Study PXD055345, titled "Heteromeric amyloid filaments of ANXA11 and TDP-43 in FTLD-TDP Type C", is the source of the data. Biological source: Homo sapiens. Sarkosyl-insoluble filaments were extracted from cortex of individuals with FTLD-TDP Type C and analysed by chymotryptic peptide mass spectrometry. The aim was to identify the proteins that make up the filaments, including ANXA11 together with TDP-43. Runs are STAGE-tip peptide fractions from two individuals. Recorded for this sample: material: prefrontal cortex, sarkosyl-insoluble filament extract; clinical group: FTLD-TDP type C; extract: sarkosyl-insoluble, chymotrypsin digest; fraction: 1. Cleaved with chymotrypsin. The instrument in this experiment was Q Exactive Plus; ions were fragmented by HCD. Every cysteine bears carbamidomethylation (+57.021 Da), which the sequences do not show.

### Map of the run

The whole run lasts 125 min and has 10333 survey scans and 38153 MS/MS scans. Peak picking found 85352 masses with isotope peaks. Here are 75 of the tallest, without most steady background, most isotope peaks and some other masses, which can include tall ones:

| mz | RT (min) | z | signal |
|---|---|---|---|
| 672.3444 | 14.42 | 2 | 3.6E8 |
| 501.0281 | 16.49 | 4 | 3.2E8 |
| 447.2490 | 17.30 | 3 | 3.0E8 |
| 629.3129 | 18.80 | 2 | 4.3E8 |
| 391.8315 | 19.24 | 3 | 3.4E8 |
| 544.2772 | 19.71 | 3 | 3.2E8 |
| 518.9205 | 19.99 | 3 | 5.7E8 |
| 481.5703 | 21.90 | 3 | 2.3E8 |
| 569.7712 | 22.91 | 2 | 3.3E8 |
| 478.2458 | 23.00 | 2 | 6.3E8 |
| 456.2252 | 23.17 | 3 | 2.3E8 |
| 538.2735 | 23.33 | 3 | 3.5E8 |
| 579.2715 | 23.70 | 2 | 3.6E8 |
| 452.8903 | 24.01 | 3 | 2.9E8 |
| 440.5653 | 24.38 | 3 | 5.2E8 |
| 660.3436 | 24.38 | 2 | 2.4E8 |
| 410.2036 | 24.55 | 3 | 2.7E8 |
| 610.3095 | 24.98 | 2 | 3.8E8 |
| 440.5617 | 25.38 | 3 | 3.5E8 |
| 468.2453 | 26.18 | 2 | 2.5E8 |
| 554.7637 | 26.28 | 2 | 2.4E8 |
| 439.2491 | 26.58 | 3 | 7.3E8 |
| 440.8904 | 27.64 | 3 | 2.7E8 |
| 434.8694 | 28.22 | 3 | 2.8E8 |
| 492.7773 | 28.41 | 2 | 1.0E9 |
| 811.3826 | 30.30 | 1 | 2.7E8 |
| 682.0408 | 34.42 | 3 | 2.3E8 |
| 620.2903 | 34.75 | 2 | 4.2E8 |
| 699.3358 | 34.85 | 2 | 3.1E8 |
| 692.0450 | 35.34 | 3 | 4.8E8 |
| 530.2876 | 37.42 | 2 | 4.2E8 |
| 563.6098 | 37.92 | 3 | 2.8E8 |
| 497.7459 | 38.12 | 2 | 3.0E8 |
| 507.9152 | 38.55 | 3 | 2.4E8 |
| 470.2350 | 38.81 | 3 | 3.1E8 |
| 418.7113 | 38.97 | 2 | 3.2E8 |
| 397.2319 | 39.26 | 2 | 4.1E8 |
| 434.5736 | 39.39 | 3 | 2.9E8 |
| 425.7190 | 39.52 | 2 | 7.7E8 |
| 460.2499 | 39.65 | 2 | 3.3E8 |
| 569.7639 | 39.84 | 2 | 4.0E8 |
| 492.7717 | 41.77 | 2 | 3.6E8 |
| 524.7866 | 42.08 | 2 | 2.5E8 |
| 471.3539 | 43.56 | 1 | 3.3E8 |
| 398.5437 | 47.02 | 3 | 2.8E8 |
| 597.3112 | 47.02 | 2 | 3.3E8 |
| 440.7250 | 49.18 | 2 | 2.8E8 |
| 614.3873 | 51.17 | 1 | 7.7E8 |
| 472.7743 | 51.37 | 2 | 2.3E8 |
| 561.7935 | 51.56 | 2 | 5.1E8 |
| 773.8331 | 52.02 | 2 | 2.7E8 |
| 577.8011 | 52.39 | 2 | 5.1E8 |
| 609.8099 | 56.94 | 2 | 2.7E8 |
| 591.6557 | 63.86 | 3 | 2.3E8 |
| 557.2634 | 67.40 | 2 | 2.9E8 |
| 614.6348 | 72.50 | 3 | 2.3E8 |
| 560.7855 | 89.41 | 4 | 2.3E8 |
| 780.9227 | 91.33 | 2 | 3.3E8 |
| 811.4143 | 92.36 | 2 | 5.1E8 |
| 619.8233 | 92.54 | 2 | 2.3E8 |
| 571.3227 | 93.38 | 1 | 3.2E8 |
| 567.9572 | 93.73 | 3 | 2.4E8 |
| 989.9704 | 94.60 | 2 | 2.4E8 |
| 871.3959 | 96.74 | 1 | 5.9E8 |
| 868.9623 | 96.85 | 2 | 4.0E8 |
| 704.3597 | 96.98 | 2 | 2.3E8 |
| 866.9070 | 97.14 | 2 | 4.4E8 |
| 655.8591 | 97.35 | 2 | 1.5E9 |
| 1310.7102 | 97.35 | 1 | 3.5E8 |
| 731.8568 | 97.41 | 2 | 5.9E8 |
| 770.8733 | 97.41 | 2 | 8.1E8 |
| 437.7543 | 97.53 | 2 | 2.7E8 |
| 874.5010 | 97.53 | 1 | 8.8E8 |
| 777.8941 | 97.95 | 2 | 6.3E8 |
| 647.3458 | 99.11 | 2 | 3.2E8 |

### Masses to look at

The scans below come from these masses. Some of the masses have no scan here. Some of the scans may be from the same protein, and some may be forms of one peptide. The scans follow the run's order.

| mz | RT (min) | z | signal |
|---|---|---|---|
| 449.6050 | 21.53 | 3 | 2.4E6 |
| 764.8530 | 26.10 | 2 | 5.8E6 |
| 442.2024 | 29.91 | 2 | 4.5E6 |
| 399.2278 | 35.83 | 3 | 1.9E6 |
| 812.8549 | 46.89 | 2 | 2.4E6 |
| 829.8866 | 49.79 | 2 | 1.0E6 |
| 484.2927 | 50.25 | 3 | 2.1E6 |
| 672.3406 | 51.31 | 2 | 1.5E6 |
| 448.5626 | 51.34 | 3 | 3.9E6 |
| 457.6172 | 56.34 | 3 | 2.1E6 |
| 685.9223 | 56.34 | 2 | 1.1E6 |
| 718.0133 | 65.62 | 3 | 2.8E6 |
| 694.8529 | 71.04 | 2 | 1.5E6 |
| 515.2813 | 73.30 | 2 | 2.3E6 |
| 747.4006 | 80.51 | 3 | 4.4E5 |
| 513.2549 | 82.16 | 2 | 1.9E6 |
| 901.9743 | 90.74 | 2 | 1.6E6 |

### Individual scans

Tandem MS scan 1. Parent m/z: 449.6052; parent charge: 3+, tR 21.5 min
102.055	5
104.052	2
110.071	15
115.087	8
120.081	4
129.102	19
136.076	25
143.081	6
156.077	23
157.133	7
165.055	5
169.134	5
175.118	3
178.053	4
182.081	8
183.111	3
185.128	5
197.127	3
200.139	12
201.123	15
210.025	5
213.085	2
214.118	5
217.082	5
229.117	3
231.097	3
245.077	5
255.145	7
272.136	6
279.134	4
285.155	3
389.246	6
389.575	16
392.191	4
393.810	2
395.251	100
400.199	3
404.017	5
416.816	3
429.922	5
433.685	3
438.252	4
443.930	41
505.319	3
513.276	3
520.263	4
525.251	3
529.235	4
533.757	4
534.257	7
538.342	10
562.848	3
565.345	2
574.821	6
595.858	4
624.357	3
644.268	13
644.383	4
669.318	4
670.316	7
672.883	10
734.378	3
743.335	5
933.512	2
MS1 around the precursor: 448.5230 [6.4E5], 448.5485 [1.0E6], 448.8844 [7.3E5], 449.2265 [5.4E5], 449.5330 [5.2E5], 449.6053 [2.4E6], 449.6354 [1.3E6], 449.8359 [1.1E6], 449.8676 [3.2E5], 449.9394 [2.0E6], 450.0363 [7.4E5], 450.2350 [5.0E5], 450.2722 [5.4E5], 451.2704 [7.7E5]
Peak assignments: immonium Y (136.076) | y1+ (182.081) | b2+ (272.136) | b3+ (400.199) | prec-NH3+++ (443.930) | b8++ (505.319) | b4+ (513.276) | y8++ (538.342) | y4+ (565.345) | y9++ (595.858)
Shortlist:
#1 RDQIIRVKRY, high
From: Ras-related protein Rap-2a (RAP2A, P10114) (or a close relative)

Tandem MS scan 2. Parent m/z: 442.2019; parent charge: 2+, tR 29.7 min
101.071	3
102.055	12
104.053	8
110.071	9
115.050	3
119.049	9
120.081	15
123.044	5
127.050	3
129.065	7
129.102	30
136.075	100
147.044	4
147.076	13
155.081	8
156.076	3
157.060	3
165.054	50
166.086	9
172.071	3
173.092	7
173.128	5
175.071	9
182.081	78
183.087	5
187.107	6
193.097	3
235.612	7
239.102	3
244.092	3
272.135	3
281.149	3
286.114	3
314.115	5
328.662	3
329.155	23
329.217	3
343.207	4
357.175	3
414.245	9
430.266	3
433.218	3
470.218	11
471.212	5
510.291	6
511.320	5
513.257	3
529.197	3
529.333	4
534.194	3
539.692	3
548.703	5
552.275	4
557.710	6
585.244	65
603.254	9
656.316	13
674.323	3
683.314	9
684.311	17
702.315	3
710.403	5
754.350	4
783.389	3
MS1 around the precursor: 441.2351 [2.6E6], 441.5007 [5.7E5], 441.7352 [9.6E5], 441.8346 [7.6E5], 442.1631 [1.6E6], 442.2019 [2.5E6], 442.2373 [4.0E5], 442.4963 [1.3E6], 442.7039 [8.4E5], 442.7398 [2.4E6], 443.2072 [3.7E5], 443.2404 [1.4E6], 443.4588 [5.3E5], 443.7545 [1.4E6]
Peak assignments: a1+ (102.055) | immonium M (104.053) | immonium Y (136.075) | a2+ (173.092) | y1+ (182.081) | b4-H2O++ (235.612) | int RD (272.135) | y2+ (281.149) | b3-H2O+ (314.115) | b4-H2O+ (470.218) | y4+ (552.275) | b5-H2O+ (585.244) | b5+ (603.254) | a6+ (674.323) | y5+ (683.314) | b6-H2O+ (684.311) | b6+ (702.315) | y6+ (754.350)
Shortlist:
#1 EAMRDVY, high
From: Mitogen-activated protein kinase 3 (MAPK3, P27361)

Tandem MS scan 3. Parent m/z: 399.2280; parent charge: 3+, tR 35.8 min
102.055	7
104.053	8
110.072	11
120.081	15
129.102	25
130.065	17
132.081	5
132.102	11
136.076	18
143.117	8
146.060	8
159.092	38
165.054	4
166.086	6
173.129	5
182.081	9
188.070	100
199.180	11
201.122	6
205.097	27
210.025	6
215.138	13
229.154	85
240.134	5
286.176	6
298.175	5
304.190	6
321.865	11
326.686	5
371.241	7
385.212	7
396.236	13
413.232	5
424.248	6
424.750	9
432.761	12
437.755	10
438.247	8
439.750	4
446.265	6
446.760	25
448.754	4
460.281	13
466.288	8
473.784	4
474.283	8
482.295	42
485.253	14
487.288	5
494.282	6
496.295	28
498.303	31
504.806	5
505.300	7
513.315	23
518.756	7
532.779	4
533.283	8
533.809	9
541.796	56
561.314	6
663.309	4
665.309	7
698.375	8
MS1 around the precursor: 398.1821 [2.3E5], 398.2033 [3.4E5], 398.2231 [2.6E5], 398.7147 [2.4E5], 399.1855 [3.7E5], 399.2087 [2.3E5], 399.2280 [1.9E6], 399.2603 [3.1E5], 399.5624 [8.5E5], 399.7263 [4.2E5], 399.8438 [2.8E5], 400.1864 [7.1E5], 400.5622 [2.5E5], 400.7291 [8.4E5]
Peak assignments: immonium H (110.072) | immonium W (159.092) | a2+ (199.180) | y1+ (205.097) | b6++ (396.236) | b7-H2O++ (437.755) | b7-NH3++ (438.247) | b7++ (446.760) | y7++ (485.253) | b8-H2O++ (487.288) | int HRTV (494.282) | b8++ (496.295) | b4+ (498.303) | y8-NH3++ (533.283) | y8++ (541.796) | y4+ (561.314) | y5+ (698.375)
Shortlist:
#1 LLRDHRTVW, high
From: Protein transport protein Sec16A (SEC16A, O15027)

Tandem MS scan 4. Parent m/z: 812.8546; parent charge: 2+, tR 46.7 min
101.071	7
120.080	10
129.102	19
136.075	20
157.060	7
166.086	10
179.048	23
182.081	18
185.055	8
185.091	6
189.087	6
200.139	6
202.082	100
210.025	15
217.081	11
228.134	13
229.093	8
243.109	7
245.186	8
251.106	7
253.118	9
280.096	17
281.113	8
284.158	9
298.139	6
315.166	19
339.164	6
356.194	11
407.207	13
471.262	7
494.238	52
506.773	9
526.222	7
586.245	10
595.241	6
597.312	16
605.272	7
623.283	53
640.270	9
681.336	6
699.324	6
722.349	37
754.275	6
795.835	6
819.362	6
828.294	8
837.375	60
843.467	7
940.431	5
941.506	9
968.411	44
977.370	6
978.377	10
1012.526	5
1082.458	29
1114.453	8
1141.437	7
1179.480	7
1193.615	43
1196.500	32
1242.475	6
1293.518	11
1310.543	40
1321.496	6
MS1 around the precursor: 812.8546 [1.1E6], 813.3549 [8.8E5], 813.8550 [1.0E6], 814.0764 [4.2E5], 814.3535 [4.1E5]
Peak assignments: b2-NH3+ (185.055) | int ES-CO (189.087) | int NL-CO (200.139) | b2+ (202.082) | int ES (217.081) | int NL (228.134) | int NN (229.093) | y2+ (251.106) | b3-NH3+ (298.139) | b3+ (315.166) | y3+ (407.207) | y4+ (494.238) | b5-NH3+ (526.222) | y5-H2O+ (605.272) | y5+ (623.283) | b6-NH3+ (640.270) | y6+ (722.349) | y7-H2O+ (819.362) | y7+ (837.375) | y8+ (968.411) | y9+ (1082.458) | b10-NH3+ (1114.453) | y10-NH3+ (1179.480) | y10+ (1196.500) | y11-NH3+ (1293.518) | y11+ (1310.543)
Shortlist:
#1 SNLNNNMDVESRTM, high
From: Protein transport protein Sec16A (SEC16A, O15027)

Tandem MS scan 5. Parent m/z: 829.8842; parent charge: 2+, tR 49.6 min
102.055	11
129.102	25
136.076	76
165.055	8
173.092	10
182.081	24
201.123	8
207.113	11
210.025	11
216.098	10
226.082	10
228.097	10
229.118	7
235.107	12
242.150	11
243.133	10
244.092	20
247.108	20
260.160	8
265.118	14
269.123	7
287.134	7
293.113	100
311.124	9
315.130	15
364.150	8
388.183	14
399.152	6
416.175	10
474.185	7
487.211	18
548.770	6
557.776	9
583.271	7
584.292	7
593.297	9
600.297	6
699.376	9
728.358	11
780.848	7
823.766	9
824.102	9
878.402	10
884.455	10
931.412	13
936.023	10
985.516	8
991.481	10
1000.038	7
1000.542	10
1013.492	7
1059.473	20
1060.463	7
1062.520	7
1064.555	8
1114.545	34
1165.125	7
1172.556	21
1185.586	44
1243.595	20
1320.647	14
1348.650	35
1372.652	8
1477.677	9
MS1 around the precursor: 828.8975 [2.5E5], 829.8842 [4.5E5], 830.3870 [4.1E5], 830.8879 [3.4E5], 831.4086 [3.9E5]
Peak assignments: immonium E (102.055) | immonium Y (136.076) | b2+ (173.092) | y1+ (182.081) | int AY-CO (207.113) | int TN (216.098) | int NE-H2O (226.082) | int AY (235.107) | int IQ (242.150) | int NE (244.092) | b3-H2O+ (269.123) | b3+ (287.134) | y2-H2O+ (293.113) | y2+ (311.124) | int NEA (315.130) | int EAY (364.150) | a4+ (388.183) | b4-NH3+ (399.152) | b4+ (416.175) | y3+ (474.185) | b5+ (487.211) | b10-H2O++ (548.770) | b10++ (557.776) | b6-NH3+ (583.271) | b11-H2O++ (584.292) | b11++ (593.297) | b6+ (600.297) | b7+ (728.358) | b8+ (884.455) | y7+ (931.412) | y8+ (1059.473) | b10+ (1114.545) | y9+ (1172.556) | b11+ (1185.586) | y10+ (1243.595) | a12+ (1320.647) | b12+ (1348.650) | b13+ (1477.677)
Shortlist:
#1 ATNEAIQRTEAYEY, high
From: Protein transport protein Sec16A (SEC16A, O15027)

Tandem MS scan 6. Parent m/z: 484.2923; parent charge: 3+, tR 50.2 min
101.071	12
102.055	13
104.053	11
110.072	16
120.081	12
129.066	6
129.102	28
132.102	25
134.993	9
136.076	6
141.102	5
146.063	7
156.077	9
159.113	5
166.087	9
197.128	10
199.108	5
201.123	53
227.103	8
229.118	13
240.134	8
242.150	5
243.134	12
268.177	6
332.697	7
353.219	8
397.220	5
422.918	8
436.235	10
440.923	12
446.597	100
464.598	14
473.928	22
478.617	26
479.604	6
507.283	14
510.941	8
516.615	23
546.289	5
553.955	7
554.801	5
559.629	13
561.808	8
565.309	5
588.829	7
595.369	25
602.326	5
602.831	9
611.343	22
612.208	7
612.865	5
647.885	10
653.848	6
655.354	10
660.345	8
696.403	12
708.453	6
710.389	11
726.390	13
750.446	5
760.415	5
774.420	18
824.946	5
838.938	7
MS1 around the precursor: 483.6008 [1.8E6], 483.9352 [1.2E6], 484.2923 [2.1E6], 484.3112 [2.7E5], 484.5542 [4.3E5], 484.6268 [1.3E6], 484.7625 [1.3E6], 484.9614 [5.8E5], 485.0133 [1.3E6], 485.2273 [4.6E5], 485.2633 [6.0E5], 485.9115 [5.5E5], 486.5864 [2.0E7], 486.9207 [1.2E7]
Peak assignments: immonium E (102.055) | y1+ (132.102) | prec-NH3+++ (478.617) | y5-NH3+ (595.369) | y13++ (647.885) | b7+ (655.354) | y6-NH3+ (708.453) | b8+ (726.390)
Shortlist:
#1 RAEAGLGALPRRAL, medium
From: Peroxisomal membrane protein 2 (PXMP2, Q9NR77), if the peptide is right

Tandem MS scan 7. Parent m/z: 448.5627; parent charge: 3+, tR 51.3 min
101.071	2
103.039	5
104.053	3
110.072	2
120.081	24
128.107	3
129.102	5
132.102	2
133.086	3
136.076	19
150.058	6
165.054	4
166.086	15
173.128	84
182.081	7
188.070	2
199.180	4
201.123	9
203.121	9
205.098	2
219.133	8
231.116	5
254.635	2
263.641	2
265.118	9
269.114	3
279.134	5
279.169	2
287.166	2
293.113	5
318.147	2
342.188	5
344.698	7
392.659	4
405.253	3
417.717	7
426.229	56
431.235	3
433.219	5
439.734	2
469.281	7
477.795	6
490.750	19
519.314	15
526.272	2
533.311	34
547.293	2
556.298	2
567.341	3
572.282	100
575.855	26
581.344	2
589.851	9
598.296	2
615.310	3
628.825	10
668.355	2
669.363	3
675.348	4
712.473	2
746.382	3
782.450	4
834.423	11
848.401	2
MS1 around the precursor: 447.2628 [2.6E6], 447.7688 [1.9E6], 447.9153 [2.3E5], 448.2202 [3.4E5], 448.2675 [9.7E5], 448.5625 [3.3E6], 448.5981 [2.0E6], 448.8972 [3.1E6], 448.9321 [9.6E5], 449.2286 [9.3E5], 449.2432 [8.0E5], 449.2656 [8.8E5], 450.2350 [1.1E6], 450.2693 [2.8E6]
Peak assignments: immonium Y (136.076) | a2+ (173.128) | y1+ (182.081) | b2+ (201.123) | int YE-CO (265.118) | y2+ (279.134) | int YE (293.113) | y6-NH3++ (417.717) | y6++ (426.229) | y7++ (490.750) | y8++ (572.282) | y4+ (598.296) | y9++ (628.825) | b6+ (746.382) | y6-NH3+ (834.423)
Shortlist:
#1 SLYEPRYRPY, high
From: Protein transport protein Sec16A (SEC16A, O15027)

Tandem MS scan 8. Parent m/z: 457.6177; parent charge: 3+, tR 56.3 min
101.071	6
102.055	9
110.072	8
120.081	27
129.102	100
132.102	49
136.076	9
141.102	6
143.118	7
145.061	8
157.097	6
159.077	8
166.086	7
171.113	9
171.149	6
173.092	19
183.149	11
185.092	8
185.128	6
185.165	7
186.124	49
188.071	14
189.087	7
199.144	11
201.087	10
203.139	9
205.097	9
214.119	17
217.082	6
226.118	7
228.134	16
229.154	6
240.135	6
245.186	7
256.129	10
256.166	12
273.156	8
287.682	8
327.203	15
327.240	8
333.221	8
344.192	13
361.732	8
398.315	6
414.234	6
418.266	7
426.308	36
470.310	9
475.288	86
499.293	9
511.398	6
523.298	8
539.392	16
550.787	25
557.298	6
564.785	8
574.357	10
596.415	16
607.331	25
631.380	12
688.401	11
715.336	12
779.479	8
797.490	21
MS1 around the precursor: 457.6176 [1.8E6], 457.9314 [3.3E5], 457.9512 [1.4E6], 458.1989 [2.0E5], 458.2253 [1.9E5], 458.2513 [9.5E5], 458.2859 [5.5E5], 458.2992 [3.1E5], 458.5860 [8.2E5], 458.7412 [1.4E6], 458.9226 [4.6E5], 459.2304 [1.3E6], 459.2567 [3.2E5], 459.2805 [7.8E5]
Peak assignments: y1+ (132.102) | y2-H2O+ (185.128) | y2+ (203.139) | int GGV (214.119) | int GKS (273.156) | y6++ (287.682) | b3+ (327.240) | b7-H2O++ (333.221) | int GKSA (344.192) | b8-H2O++ (361.732) | a4+ (398.315) | y4+ (418.266) | b4+ (426.308) | y5+ (475.288) | a5+ (511.398) | b5+ (539.392) | y6+ (574.357) | b6+ (596.415) | y7+ (631.380) | y8+ (688.401) | b9-H2O+ (779.479) | b9+ (797.490)
Shortlist:
#1 KVVVLGSGGVGKSAL, high
From: Ras-related protein Rap-2a (RAP2A, P10114) (or a close relative)

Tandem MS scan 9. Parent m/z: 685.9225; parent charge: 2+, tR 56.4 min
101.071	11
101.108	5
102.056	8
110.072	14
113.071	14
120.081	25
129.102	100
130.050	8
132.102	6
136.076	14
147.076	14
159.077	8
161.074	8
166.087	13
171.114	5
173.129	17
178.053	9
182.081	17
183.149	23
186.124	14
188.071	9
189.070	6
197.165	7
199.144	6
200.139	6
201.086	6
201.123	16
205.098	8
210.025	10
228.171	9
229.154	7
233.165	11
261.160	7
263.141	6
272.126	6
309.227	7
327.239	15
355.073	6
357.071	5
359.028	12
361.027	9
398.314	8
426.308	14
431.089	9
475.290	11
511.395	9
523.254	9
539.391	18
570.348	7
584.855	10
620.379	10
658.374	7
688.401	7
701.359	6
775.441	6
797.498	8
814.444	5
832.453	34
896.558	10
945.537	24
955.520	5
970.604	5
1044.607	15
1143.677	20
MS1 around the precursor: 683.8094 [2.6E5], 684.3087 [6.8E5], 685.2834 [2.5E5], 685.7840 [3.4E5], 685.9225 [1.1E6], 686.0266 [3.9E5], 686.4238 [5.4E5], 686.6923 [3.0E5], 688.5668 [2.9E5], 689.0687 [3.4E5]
Same neutral mass as scan 8, at another charge and at about the same time. Recurring here: scan 8's b3+, b4+, b5+, y1+, y5+ and y8+.
Peak assignments: a1+ (101.108) | y1+ (132.102) | b2+ (228.171) | b3-H2O+ (309.227) | b3+ (327.239) | a4+ (398.314) | b4+ (426.308) | y5+ (475.290) | a5+ (511.395) | b5+ (539.391) | b13++ (584.855) | b14++ (620.379) | y8+ (688.401) | y9+ (775.441) | y10-H2O+ (814.444) | y10+ (832.453) | b10+ (896.558) | y11+ (945.537) | y12+ (1044.607) | y13+ (1143.677)
Shortlist:
#1 KVVVLGSGGVGKSAL, high
From: Ras-related protein Rap-2a (RAP2A, P10114) (or a close relative)

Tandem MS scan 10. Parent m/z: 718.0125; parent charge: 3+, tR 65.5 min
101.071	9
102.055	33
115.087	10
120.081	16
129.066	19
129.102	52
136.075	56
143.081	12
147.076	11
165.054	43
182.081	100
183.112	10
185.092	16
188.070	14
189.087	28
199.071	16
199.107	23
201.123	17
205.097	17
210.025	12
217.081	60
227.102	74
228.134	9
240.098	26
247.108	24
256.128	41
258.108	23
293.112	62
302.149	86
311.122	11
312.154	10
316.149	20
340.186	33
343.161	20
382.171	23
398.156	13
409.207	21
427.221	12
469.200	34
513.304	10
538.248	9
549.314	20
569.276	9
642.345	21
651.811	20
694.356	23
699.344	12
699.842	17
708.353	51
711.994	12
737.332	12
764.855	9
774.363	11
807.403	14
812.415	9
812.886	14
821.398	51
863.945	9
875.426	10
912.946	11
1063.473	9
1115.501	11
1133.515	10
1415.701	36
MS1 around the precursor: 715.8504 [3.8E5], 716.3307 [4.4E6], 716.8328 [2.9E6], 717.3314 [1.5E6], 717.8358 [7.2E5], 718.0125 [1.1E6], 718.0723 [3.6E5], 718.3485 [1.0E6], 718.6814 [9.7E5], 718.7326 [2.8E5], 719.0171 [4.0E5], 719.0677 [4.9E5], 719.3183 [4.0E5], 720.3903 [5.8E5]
Peak assignments: immonium E (102.055) | a2+ (115.087) | immonium Y (136.075) | b2+ (143.081) | y1+ (182.081) | y2-H2O+ (293.112) | y2+ (311.122) | int LPE (340.186) | y3+ (398.156) | int PEIS (427.221) | b5+ (513.304) | b6+ (642.345) | b12++ (651.811) | b13-H2O++ (699.344) | b13-NH3++ (699.842) | b13++ (708.353) | y6+ (737.332) | b15-NH3++ (812.886) | b15++ (821.398) | b17-NH3++ (912.946) | b13+ (1415.701)
Shortlist:
#1 AAEKLEKSDESNLPEISEY, high
From: Periphilin-1 (PPHLN1, Q8NEY8)

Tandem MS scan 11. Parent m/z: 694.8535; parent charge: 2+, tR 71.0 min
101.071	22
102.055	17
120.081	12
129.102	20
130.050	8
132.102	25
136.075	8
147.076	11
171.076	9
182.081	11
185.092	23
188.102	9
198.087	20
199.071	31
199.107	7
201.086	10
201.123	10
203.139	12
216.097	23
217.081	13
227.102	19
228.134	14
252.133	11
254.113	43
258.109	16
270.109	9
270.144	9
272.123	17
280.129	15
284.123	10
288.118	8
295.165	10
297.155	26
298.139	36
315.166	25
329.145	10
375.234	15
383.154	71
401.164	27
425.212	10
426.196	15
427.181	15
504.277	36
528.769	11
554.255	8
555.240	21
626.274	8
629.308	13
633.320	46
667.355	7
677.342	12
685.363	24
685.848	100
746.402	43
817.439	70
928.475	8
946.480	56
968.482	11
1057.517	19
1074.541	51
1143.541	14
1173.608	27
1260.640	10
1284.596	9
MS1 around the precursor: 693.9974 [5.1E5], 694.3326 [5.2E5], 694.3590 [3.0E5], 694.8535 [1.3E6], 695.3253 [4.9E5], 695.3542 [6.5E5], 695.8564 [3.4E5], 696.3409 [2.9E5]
Peak assignments: a1+ (101.071) | immonium E (102.055) | y1+ (132.102) | a2+ (188.102) | b2-H2O+ (198.087) | b2-NH3+ (199.071) | int EA (201.086) | y2-H2O+ (201.123) | b2+ (216.097) | int VQ (228.134) | int QE (258.109) | b3-H2O+ (297.155) | b3-NH3+ (298.139) | b3+ (315.166) | int QEA (329.145) | y3+ (375.234) | b4-H2O+ (425.212) | b4-NH3+ (426.196) | y4+ (504.277) | y9-H2O++ (528.769) | b5-H2O+ (554.255) | b5-NH3+ (555.240) | b6-NH3+ (626.274) | b11++ (629.308) | y5+ (633.320) | prec-H2O++ (685.848) | y6+ (746.402) | y7+ (817.439) | y8-H2O+ (928.475) | y8+ (946.480) | y9-NH3+ (1057.517) | y9+ (1074.541) | y10+ (1173.608) | y11+ (1260.640)
Shortlist:
#1 QSVQEALEERSL, high
From: Mitogen-activated protein kinase kinase kinase kinase 2 (MAP4K2, Q12851)

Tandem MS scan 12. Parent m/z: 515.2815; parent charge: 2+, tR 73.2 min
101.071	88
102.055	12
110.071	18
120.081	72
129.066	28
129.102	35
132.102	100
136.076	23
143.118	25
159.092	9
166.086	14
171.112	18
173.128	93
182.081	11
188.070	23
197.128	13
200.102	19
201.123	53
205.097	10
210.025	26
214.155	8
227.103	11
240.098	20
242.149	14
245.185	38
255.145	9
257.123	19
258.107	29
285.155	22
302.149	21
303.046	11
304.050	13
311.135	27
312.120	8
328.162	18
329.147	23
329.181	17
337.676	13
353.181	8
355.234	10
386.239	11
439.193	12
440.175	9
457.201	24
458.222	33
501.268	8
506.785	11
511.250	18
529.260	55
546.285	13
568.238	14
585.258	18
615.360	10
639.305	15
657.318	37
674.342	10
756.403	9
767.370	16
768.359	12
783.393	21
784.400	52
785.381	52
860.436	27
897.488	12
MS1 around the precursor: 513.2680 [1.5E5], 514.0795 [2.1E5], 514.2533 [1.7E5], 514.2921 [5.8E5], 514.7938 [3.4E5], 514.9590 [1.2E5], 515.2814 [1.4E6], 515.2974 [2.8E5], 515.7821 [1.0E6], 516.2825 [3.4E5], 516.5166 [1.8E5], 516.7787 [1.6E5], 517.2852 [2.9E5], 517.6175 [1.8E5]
Peak assignments: immonium Q (101.071) | immonium E (102.055) | y1+ (132.102) | a2+ (173.128) | b2+ (201.123) | y2+ (245.185) | int QEA-H2O (311.135) | int AQQ (328.162) | int QEA (329.147) | b3+ (329.181) | y3-H2O+ (355.234) | int QEAQ (457.201) | b4+ (458.222) | a5+ (501.268) | b5-H2O+ (511.250) | b5+ (529.260) | b6-H2O+ (639.305) | b6+ (657.318) | b7-H2O+ (767.370) | b7+ (785.381)
Shortlist:
#1 SLQEAQQIL, high
From: Isoform 3 of Coronin-7 (CORO7, P57737-3) (or a close relative)

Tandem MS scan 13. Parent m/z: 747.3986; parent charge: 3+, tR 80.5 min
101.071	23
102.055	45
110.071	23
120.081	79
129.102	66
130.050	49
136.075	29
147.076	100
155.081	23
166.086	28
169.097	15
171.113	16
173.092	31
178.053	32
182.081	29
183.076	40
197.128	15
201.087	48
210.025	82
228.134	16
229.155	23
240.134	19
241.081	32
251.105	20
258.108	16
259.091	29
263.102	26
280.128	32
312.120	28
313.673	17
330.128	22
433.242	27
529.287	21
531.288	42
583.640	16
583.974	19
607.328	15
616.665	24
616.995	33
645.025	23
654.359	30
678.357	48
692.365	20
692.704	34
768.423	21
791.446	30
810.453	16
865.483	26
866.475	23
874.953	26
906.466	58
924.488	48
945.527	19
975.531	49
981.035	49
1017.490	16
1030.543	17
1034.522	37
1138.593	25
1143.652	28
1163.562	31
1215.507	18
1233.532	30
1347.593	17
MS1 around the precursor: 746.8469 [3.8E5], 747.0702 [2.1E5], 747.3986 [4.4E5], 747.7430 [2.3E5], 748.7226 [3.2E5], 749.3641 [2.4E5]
Peak assignments: immonium H (110.071) | immonium F (120.081) | y1+ (166.086) | y2-NH3+ (263.102) | y2+ (280.128) | b6++ (313.673) | b5+ (529.287) | b8+ (810.453) | b16++ (874.953) | b17++ (924.488) | b18++ (981.035)
Shortlist:
#1 RAFPGPLAKDDTHKVDVINF, fairly high
From: Protein transport protein Sec16A (SEC16A, O15027)

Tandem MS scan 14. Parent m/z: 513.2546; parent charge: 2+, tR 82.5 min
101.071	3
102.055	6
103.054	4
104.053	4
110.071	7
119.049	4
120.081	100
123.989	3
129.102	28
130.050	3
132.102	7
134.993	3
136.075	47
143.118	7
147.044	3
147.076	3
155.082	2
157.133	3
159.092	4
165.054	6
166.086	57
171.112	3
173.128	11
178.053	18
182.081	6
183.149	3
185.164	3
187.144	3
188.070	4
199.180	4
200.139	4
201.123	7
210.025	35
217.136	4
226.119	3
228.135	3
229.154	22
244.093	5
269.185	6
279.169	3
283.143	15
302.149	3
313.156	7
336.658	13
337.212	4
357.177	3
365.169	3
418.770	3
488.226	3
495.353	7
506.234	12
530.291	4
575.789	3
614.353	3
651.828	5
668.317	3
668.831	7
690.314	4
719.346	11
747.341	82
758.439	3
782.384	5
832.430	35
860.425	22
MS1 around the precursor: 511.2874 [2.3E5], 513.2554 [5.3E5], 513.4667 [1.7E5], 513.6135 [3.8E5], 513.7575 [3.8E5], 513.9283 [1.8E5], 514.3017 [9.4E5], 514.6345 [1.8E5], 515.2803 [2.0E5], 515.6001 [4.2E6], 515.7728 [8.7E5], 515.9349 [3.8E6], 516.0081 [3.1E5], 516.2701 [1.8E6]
Peak assignments: no ion series assigned
Shortlist: not identified

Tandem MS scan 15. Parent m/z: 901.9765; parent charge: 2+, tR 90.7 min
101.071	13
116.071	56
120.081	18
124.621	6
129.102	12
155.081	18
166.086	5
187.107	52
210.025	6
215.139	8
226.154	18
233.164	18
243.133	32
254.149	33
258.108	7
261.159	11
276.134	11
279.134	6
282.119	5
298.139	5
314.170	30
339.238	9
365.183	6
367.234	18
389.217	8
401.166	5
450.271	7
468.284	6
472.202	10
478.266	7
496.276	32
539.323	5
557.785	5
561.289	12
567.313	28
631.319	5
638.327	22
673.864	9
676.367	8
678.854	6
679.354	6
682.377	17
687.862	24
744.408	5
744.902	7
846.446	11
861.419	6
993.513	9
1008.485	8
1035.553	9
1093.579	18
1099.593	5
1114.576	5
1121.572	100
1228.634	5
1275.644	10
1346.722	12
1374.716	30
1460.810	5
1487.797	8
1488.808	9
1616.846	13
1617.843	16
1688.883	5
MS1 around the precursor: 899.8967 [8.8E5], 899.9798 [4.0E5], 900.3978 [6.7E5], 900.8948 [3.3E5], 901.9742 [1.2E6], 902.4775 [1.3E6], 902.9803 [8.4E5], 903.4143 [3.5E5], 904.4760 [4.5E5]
Peak assignments: immonium Q (101.071) | y1+ (116.071) | immonium F (120.081) | int PG (155.081) | y2+ (187.107) | int LE-CO (215.139) | a2+ (233.164) | int LE (243.133) | int PGV (254.149) | int QE (258.108) | b2+ (261.159) | int FQ (276.134) | y3-H2O+ (298.139) | int LEA (314.170) | int PGVL (367.234) | b3+ (389.217) | int PGVLE (496.276) | b9++ (561.289) | y6-H2O+ (567.313) | b11++ (638.327) | b12-H2O++ (678.854) | b12-NH3++ (679.354) | y7+ (682.377) | b12++ (687.862) | b13++ (744.408) | b7+ (846.446) | b8+ (993.513) | a9+ (1093.579) | b9+ (1121.572) | b11+ (1275.644) | a12+ (1346.722) | b12+ (1374.716) | b13+ (1487.797) | b13+ M+1 (1488.808) | b14+ (1616.846) | b14+ M+1 (1617.843)
Shortlist:
#1 IFQETARFQPGVLEAP, high
From: Mitogen-activated protein kinase 3 (MAPK3, P27361)

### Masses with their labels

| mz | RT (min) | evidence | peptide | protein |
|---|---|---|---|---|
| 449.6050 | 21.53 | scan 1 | RDQIIRVKRY | RAP2A (or a close relative) |
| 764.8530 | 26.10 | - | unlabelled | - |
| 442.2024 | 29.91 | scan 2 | EAMRDVY | MAPK3 |
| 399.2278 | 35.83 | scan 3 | LLRDHRTVW | SEC16A |
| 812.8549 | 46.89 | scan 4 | SNLNNNMDVESRTM | SEC16A |
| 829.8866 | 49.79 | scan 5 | ATNEAIQRTEAYEY | SEC16A |
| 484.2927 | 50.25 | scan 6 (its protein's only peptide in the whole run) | RAEAGLGALPRRAL (uncertain) | PXMP2, if the peptide is right (rests on one peptide) |
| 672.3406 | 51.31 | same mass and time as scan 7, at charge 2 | SLYEPRYRPY | SEC16A |
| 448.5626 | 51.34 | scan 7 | SLYEPRYRPY | SEC16A |
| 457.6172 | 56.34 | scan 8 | KVVVLGSGGVGKSAL | RAP2A (or a close relative) |
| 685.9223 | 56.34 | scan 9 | KVVVLGSGGVGKSAL | RAP2A (or a close relative) |
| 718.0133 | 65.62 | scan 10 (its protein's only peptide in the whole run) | AAEKLEKSDESNLPEISEY | PPHLN1 (rests on one peptide) |
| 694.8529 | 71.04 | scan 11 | QSVQEALEERSL | MAP4K2 |
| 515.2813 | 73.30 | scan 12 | SLQEAQQIL | CORO7 (or a close relative) |
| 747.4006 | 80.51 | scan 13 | RAFPGPLAKDDTHKVDVINF | SEC16A |
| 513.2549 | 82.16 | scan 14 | unlabelled | - |
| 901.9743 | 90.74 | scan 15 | IFQETARFQPGVLEAP | MAPK3 |

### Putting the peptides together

- Scans 1, 8 and 9: 2 peptides of Ras-related protein Rap-2a (RAP2A, P10114). These scans cover residues 5-19 and 97-106 of its 183 residues. Each could also come from a close relative.
- Scans 2 and 15: 2 peptides of Mitogen-activated protein kinase 3 (MAPK3, P27361). These scans cover residues 113-119 and 364-379 of its 379 residues.
- Scans 3, 4, 5, 7 and 13: 5 peptides of Protein transport protein Sec16A (SEC16A, O15027). These scans cover residues 1193-1202, 1495-1514, 1560-1568, 1710-1723 and 1775-1788 of its 2357 residues.